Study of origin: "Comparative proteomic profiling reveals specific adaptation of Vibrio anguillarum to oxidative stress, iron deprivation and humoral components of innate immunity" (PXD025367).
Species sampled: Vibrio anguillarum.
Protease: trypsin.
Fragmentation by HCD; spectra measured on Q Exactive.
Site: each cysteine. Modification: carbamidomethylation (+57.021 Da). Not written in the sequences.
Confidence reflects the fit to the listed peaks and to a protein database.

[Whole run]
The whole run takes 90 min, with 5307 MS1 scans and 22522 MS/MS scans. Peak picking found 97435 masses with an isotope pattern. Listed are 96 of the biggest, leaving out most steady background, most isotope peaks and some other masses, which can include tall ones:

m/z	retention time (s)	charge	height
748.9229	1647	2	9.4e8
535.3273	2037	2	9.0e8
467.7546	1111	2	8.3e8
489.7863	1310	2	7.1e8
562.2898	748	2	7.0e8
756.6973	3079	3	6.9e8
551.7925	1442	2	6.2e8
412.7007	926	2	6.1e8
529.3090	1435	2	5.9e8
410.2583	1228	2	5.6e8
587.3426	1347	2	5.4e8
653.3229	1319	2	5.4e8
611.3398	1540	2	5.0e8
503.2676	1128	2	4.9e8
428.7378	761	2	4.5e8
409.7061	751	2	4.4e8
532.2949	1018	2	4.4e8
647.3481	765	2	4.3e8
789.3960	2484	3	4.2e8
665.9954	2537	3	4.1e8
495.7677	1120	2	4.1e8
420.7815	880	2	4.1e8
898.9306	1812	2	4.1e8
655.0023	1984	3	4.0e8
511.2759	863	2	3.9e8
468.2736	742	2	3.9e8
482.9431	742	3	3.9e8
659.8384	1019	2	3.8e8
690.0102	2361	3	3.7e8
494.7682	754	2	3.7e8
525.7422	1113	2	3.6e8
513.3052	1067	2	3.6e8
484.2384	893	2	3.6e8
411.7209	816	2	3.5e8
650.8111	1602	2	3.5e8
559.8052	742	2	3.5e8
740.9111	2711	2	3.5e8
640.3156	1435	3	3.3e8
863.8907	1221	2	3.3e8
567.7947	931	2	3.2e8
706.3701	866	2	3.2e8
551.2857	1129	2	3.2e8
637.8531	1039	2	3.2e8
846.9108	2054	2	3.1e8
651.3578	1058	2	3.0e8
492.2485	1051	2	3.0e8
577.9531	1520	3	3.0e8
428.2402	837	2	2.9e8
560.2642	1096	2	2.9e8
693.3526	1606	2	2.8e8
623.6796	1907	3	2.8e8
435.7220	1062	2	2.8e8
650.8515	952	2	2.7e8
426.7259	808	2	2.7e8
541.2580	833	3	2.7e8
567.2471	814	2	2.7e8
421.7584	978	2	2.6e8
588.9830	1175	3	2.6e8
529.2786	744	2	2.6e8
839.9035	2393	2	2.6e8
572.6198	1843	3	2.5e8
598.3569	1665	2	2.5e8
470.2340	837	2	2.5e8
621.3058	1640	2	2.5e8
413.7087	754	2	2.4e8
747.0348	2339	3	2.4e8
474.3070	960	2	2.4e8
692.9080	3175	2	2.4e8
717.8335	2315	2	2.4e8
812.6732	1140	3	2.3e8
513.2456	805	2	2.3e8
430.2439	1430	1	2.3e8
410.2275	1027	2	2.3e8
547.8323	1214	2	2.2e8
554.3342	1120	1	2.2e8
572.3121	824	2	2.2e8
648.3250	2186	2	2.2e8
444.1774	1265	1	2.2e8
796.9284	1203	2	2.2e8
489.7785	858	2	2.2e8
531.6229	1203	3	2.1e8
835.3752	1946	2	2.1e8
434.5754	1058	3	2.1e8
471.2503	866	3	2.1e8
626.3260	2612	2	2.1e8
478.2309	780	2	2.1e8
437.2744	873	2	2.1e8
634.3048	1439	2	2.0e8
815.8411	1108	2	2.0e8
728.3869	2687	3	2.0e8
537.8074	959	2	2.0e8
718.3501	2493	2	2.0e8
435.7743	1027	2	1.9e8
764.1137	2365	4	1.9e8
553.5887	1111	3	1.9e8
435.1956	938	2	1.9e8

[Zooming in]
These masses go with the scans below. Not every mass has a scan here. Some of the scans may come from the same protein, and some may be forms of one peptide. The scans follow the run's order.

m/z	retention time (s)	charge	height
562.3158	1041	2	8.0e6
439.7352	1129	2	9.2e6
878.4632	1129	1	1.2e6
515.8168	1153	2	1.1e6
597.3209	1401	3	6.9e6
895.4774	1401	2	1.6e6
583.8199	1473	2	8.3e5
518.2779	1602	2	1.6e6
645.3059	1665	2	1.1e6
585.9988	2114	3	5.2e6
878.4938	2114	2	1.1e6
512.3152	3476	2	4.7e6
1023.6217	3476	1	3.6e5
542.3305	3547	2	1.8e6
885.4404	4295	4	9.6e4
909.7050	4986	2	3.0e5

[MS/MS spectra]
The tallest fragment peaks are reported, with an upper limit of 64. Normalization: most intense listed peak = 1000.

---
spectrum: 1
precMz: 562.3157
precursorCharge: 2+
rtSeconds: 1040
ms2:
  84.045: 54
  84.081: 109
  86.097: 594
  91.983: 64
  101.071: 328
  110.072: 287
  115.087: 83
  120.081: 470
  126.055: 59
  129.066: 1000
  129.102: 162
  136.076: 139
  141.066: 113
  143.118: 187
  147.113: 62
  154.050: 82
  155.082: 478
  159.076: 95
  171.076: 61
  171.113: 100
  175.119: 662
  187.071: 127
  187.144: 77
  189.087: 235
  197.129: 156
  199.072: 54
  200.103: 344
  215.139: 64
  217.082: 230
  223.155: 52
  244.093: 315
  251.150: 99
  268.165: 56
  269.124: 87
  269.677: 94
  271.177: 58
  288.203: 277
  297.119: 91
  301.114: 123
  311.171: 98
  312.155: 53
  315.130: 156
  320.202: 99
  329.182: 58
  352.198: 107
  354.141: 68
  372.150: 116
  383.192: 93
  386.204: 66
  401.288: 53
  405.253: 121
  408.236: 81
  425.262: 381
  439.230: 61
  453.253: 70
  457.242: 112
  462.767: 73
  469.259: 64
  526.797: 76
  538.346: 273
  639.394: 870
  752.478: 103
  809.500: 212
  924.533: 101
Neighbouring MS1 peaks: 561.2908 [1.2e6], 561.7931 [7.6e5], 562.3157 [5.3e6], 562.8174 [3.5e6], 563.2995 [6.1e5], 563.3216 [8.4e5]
Fragment assignments:
86.097 → immonium L/I
101.071 → a2
110.072 → immonium H
129.066 → b2
143.118 → internal-GI-CO
159.076 → internal-AD-CO
171.113 → internal-GI
175.119 → y1
187.071 → internal-AD
187.144 → internal-IT-CO
197.129 → internal-IT-H2O
200.103 → b3
215.139 → internal-IT
223.155 → internal-IH-CO
244.093 → internal-GAD
251.150 → internal-IH
271.177 → y2-NH3
288.203 → y2
297.119 → b4-H2O
301.114 → internal-GADG
315.130 → b4
320.202 → y5 2+
352.198 → internal-TIH
354.141 → b5-H2O
372.150 → b5
405.253 → y7 2+
408.236 → y3-NH3
425.262 → y3
462.767 → y8 2+
526.797 → y10 2+
538.346 → y4
639.394 → y5
752.478 → y6
809.500 → y7
924.533 → y8
Proposed peptide: AGADGITIHLR [99%]

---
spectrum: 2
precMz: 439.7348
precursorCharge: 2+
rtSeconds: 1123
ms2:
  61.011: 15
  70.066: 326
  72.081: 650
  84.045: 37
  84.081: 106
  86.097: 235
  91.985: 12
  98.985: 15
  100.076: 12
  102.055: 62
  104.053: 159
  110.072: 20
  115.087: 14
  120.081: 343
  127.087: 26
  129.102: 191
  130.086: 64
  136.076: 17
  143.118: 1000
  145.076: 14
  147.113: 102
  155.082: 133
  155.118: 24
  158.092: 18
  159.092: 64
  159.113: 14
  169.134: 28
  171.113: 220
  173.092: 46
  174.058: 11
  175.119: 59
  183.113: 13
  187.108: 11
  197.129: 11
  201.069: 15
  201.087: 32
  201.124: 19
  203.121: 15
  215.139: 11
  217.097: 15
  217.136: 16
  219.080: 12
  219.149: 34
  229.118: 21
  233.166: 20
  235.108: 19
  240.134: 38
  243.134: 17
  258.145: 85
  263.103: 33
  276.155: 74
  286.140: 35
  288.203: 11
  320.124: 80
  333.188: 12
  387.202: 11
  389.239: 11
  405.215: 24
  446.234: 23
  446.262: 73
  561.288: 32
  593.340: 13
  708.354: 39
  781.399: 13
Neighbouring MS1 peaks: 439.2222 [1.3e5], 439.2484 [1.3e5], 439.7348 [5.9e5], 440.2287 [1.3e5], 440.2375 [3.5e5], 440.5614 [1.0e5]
Fragment assignments:
72.081 → immonium V
84.045 → immonium E-H2O
84.081 → immonium K-NH3
86.097 → immonium L/I
102.055 → immonium E
120.081 → immonium F
129.102 → y1-H2O
130.086 → y1-NH3
143.118 → a2
147.113 → y1
171.113 → b2
215.139 → internal-LE-CO
235.108 → internal-FD-CO
243.134 → internal-LE
258.145 → y2-H2O
263.103 → internal-FD
276.155 → y2
286.140 → internal-DGL
320.124 → internal-FDG
389.239 → y3
446.262 → y4
561.288 → y5
708.354 → y6
Proposed peptide: AVFDGLEK [99%]

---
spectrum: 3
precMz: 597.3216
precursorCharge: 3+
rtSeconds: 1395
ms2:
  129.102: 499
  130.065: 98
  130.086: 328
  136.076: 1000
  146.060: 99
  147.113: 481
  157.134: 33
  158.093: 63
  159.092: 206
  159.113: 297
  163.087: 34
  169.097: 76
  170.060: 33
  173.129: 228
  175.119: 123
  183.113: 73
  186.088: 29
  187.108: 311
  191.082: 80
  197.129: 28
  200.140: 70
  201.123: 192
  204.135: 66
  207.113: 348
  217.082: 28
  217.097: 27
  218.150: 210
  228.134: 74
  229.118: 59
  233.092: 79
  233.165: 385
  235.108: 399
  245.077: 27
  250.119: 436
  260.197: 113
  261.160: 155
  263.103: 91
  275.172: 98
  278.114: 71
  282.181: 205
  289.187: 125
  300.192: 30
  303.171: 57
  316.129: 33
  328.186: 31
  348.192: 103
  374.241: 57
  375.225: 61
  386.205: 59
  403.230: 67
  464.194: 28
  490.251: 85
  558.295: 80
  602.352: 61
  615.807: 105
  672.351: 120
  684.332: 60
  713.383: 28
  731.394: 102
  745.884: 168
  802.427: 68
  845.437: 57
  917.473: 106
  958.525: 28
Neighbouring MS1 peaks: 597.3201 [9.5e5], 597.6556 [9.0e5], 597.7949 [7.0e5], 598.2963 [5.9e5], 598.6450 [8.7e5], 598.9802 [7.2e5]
Fragment assignments:
129.102 → y1-H2O
130.086 → y1-NH3
147.113 → y1
159.113 → a2
169.097 → b2-H2O
187.108 → b2
200.140 → y2-H2O
201.123 → y2-NH3
218.150 → y2
282.181 → b3-H2O
289.187 → y3
300.192 → b3
386.205 → y4-NH3
403.230 → y4
558.295 → y10 2+
615.807 → y11 2+
672.351 → y12 2+
745.884 → y13 2+
802.427 → y14 2+
Proposed peptide: VSLFIDADREQINAAK [99%]
Another precursor seems to contribute: YALNQIDDIK/2 at m/z 596.82, with b2 235.108, y2 260.197, b3 348.192, y3 375.225, y4 490.251, y6 731.394, y7 845.437, y8 958.525

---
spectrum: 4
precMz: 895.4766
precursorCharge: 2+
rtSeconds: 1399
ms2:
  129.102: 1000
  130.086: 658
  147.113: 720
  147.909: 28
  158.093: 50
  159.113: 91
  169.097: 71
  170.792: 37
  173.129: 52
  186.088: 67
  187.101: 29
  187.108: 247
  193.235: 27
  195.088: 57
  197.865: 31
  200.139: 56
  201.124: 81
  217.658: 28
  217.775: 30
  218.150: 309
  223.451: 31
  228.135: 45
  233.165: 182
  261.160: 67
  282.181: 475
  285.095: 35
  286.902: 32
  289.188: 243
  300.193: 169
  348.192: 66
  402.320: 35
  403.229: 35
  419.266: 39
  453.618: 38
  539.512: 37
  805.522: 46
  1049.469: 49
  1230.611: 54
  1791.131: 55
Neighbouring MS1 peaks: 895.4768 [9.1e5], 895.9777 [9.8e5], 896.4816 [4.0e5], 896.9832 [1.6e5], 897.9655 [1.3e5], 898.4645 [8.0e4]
Same neutral mass as scan 3, in a different charge state and at about the same time. The peaks in common include scan 3's b2, b3, y1, y2, y3 and y4.
Fragment assignments:
129.102 → y1-H2O
130.086 → y1-NH3
147.113 → y1
158.093 → internal-NA-CO
159.113 → a2
169.097 → b2-H2O
186.088 → internal-NA
187.108 → b2
200.139 → y2-H2O
201.124 → y2-NH3
218.150 → y2
228.135 → internal-IN
233.165 → internal-LF-CO
261.160 → internal-LF
282.181 → b3-H2O
289.188 → y3
300.193 → b3
348.192 → internal-SLF
403.229 → y4
1230.611 → y11
Proposed peptide: VSLFIDADREQINAAK [90%]

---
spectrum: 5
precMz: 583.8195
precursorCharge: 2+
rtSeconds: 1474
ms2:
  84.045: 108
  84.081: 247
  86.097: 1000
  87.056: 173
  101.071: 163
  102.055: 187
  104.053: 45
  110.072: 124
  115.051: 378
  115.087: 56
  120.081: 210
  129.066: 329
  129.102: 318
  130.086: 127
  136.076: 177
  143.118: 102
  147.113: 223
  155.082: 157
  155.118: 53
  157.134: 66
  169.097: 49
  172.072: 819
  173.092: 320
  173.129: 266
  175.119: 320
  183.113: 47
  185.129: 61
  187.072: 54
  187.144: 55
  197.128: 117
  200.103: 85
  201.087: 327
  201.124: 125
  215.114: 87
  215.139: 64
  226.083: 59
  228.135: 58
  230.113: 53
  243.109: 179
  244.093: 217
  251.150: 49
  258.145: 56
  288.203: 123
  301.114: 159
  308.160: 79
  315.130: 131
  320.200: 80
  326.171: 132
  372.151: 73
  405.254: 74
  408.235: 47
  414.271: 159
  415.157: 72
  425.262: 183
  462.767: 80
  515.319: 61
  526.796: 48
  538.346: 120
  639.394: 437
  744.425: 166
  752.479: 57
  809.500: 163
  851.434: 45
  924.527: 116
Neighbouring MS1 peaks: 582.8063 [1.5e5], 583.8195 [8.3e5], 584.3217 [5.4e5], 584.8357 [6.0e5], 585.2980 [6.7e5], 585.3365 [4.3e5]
Compared with scan 1, the neutral mass is about 43.01 Da heavier. Recurring here: that scan's y5, y5 2+, y6, y7, y7 2+, y8, y8 2+ and y10 2+. Shifted by that mass: scan 1's b2 to 172.072, b3 to 243.109, b5 to 415.157.
Fragment assignments:
86.097 → immonium L/I
87.056 → a1
101.071 → internal-GA-CO
110.072 → immonium H
115.051 → b1
129.066 → internal-GA
172.072 → b2
175.119 → y1
187.072 → internal-AD
187.144 → internal-IT-CO
197.128 → internal-IT-H2O
215.114 → a3
215.139 → internal-IT
243.109 → b3
244.093 → internal-GAD
251.150 → internal-IH
288.203 → y2
301.114 → internal-GADG
320.200 → y5 2+
405.254 → y7 2+
408.235 → y3-NH3
415.157 → b5
425.262 → y3
462.767 → y8 2+
526.796 → y10 2+
538.346 → y4
639.394 → y5
752.479 → y6
809.500 → y7
924.527 → y8
Proposed peptide: (+43.01)-AGADGITIHLR [90%]

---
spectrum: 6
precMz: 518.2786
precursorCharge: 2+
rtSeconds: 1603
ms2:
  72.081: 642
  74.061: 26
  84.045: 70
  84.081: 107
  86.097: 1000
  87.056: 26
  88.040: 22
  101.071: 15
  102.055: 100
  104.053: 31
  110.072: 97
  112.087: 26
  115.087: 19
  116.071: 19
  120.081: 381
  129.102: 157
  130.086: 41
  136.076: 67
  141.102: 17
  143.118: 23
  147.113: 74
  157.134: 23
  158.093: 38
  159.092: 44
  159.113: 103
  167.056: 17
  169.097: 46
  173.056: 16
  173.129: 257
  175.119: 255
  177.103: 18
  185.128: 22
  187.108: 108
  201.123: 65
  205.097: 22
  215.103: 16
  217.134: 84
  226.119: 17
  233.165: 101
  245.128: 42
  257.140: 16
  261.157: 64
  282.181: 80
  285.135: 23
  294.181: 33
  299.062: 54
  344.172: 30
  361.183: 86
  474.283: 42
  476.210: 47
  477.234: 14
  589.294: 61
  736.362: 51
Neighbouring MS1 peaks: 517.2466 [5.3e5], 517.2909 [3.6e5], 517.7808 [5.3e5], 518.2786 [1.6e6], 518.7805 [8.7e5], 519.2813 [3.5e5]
Fragment assignments:
72.081 → immonium V
86.097 → immonium L/I
88.040 → immonium D
112.087 → immonium R-NH3
120.081 → immonium F
158.093 → y1-NH3
159.113 → a2
169.097 → b2-H2O
173.129 → internal-SL-CO
175.119 → y1
187.108 → b2
201.123 → internal-SL
233.165 → internal-LF-CO
261.157 → internal-LF
282.181 → b3-H2O
361.183 → y3
476.210 → y4
589.294 → y5
736.362 → y6
Proposed peptide: VSLFIDADR [99%]

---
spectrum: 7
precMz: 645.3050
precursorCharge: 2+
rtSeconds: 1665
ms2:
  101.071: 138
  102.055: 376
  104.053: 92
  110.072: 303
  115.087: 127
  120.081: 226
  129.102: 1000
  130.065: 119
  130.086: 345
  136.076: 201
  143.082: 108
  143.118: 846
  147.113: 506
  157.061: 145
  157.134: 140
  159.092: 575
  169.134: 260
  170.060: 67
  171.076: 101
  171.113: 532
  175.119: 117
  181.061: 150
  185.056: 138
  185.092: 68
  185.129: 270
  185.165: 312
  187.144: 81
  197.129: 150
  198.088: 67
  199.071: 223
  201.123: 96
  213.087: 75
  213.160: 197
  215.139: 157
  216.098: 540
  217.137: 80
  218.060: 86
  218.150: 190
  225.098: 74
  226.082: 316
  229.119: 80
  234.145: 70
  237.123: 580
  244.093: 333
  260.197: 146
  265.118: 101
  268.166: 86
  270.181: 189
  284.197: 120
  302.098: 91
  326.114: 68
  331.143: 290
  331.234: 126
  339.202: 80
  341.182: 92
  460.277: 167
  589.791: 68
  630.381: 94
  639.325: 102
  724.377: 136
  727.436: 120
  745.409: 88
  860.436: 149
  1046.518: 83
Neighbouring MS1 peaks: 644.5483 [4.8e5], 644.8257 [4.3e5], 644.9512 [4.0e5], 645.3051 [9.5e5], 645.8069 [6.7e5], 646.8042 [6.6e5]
Fragment assignments:
102.055 → immonium E
129.102 → y1-H2O
130.086 → y1-NH3
147.113 → y1
159.092 → immonium W
201.123 → y2-NH3
216.098 → a2
218.150 → y2
226.082 → b2-H2O
244.093 → b2
302.098 → internal-DDA
331.234 → y3
460.277 → y4
630.381 → y6
745.409 → y7
860.436 → y8
1046.518 → y9
Proposed peptide: NEWDDAVELAK [99%]

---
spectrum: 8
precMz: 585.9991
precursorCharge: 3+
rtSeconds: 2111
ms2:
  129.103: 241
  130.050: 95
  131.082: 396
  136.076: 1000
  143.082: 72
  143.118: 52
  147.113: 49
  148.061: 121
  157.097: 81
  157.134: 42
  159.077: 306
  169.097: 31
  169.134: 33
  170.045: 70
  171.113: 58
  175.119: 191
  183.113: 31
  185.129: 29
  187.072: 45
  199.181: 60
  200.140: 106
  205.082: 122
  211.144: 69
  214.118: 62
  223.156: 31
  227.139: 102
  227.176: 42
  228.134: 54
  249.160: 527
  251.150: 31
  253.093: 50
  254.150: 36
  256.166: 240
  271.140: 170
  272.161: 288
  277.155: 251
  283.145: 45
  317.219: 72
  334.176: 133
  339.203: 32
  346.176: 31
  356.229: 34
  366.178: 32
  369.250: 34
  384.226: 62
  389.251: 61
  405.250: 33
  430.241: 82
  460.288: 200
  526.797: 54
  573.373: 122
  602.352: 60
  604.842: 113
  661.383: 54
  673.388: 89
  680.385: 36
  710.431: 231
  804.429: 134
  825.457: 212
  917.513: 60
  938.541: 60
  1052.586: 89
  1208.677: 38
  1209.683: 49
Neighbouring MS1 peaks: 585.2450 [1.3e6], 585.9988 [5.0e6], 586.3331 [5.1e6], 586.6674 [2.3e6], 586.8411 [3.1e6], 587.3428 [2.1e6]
Fragment assignments:
129.103 → internal-GV-CO
131.082 → a2
136.076 → immonium Y
143.118 → internal-LG-CO
157.097 → internal-GV
157.134 → internal-AI-CO
159.077 → b2
171.113 → internal-LG
175.119 → y1
185.129 → internal-AI
200.140 → internal-NI-CO
214.118 → internal-VN
223.156 → internal-HI-CO
228.134 → internal-NI
249.160 → internal-IY-CO
251.150 → internal-HI
253.093 → internal-DH
254.150 → b3-H2O
271.140 → internal-GVN
272.161 → b3
277.155 → internal-IY
334.176 → internal-YLG
366.178 → internal-IDH
384.226 → internal-LGVN
389.251 → y3
460.288 → y4
526.797 → y9 2+
573.373 → y5
604.842 → y11 2+
661.383 → y12 2+
710.431 → y6
825.457 → y7
938.541 → y8
1052.586 → y9
1208.677 → y11
1209.683 → y11 M+1
Proposed peptide: SAIYLGVNIDHIATLR [99%]

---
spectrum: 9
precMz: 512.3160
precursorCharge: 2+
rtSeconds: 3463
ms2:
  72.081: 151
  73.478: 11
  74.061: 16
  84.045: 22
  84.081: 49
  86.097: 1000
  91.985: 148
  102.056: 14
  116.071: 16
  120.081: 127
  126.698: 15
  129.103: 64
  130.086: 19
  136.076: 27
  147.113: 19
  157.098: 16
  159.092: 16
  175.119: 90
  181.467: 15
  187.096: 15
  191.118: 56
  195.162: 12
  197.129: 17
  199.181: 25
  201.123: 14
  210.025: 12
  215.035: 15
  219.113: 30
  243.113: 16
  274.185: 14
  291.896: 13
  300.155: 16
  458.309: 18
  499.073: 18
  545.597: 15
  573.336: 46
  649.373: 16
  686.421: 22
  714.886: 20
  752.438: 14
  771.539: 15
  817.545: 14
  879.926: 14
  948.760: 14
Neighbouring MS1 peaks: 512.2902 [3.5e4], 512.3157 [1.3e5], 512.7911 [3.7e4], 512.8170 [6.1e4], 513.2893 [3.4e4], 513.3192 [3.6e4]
Fragment assignments:
72.081 → immonium V
84.045 → a1
86.097 → immonium L/I
175.119 → y1
197.129 → a2
274.185 → y2
300.155 → internal-IDA
458.309 → y4
573.336 → y5
686.421 → y6
Proposed peptide: (-17.03)-QLIIDAIVR [95%]

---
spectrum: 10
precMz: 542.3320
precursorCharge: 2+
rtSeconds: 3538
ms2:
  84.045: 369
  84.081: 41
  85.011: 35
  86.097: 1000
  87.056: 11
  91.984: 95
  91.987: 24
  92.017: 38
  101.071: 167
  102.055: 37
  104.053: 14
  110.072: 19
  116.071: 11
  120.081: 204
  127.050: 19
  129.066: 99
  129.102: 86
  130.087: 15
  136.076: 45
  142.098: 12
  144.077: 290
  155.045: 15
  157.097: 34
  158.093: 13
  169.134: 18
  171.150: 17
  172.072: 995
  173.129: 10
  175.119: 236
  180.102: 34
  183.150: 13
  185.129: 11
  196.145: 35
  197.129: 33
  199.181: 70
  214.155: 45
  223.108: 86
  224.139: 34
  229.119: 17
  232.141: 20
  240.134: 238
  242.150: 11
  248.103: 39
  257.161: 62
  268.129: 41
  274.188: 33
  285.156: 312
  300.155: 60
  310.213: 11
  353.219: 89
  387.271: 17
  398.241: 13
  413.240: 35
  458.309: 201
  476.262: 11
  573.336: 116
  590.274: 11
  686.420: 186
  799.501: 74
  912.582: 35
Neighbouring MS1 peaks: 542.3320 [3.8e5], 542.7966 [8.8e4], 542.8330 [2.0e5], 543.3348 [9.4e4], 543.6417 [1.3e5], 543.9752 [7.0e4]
Against scan 9, this peptide measures about 60.03 Da heavier. The peaks in common include scan 9's y1, y2, y4, y5 and y6.
Fragment assignments:
84.045 → immonium Q-NH3
86.097 → immonium L/I
101.071 → immonium Q
144.077 → a1
158.093 → y1-NH3
172.072 → b1
175.119 → y1
185.129 → internal-AI
229.119 → internal-ID
257.161 → a2
268.129 → b2-NH3
274.188 → y2
285.156 → b2
300.155 → internal-IDA
387.271 → y3
398.241 → b3
413.240 → internal-IIDA
458.309 → y4
573.336 → y5
686.420 → y6
799.501 → y7
912.582 → y8
Proposed peptide: (+43.01)-QLIIDAIVR [90%]

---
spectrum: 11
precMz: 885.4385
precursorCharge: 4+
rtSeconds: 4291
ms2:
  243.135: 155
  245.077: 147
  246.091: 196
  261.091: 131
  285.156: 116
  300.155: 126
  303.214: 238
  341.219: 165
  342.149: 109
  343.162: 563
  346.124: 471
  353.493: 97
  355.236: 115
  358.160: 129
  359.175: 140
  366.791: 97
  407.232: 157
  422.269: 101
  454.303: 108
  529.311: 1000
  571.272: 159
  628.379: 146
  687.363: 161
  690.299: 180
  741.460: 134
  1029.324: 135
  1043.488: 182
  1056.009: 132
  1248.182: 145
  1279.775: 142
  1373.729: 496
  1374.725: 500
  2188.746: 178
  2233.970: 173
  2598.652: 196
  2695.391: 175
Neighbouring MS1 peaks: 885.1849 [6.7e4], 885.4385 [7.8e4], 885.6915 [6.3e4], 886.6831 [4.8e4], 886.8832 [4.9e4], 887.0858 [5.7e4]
Fragment assignments:
246.091 → b2
300.155 → internal-DIA
303.214 → y2
342.149 → b3-NH3
346.124 → internal-TDE
359.175 → b3
529.311 → y4
628.379 → y5
687.363 → y11 2+
690.299 → b6
741.460 → y6
1373.729 → y11
1374.725 → y11 M+1
Proposed peptide: MNLEMAVTDEM(+15.99)IDIALQTQPEFVCLVPEKR as its M+2 isotope [85%]; MNLEM(+15.99)AVTDEMIDIALQTQPEFVCLVPEKR as its M+2 isotope [5%]
Localization is not certain.

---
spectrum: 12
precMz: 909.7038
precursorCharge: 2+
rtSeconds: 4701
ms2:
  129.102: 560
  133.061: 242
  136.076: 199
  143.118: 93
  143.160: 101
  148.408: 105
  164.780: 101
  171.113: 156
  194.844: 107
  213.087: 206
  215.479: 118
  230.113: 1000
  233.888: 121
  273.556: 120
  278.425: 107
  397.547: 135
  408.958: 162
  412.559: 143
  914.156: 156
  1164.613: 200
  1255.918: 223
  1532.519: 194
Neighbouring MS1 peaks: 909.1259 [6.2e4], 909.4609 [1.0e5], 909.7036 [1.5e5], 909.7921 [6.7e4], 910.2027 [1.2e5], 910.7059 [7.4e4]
Fragment assignments: -
Proposed peptide: unidentified

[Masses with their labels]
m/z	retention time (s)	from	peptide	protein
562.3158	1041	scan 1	AGADGITIHLR	pdxJ
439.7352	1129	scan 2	AVFDGLEK	pdxJ
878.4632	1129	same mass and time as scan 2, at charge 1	AVFDGLEK	pdxJ
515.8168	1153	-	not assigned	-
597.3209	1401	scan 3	VSLFIDADREQINAAK	pdxJ
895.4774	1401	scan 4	VSLFIDADREQINAAK	pdxJ
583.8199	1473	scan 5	(+43.01)-AGADGITIHLR	pdxJ
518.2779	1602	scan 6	VSLFIDADR	pdxJ
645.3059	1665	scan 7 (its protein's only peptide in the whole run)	NEWDDAVELAK	Non-hemolytic enterotoxin lytic component L1 (A0AAW4BHD1) (rests on one peptide)
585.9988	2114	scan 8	SAIYLGVNIDHIATLR	pdxJ
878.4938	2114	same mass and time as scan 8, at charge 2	SAIYLGVNIDHIATLR	pdxJ
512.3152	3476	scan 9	(-17.03)-QLIIDAIVR	yhbY
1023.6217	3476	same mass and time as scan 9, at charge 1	(-17.03)-QLIIDAIVR	yhbY
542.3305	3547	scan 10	(+43.01)-QLIIDAIVR	yhbY
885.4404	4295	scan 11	MNLEMAVTDEM(+15.99)IDIALQTQPEFVCLVPEKR as its M+2 isotope (site uncertain)	pdxJ
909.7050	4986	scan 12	not assigned	-

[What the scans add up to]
- Scans 1, 2, 3, 4, 5, 6, 8 and 11: 6 peptides of Pyridoxine 5'-phosphate synthase (pdxJ, A0A191W667). These scans cover residues 2-17, 37-47, 69-98, 130-145 and 222-229 of its 243 residues.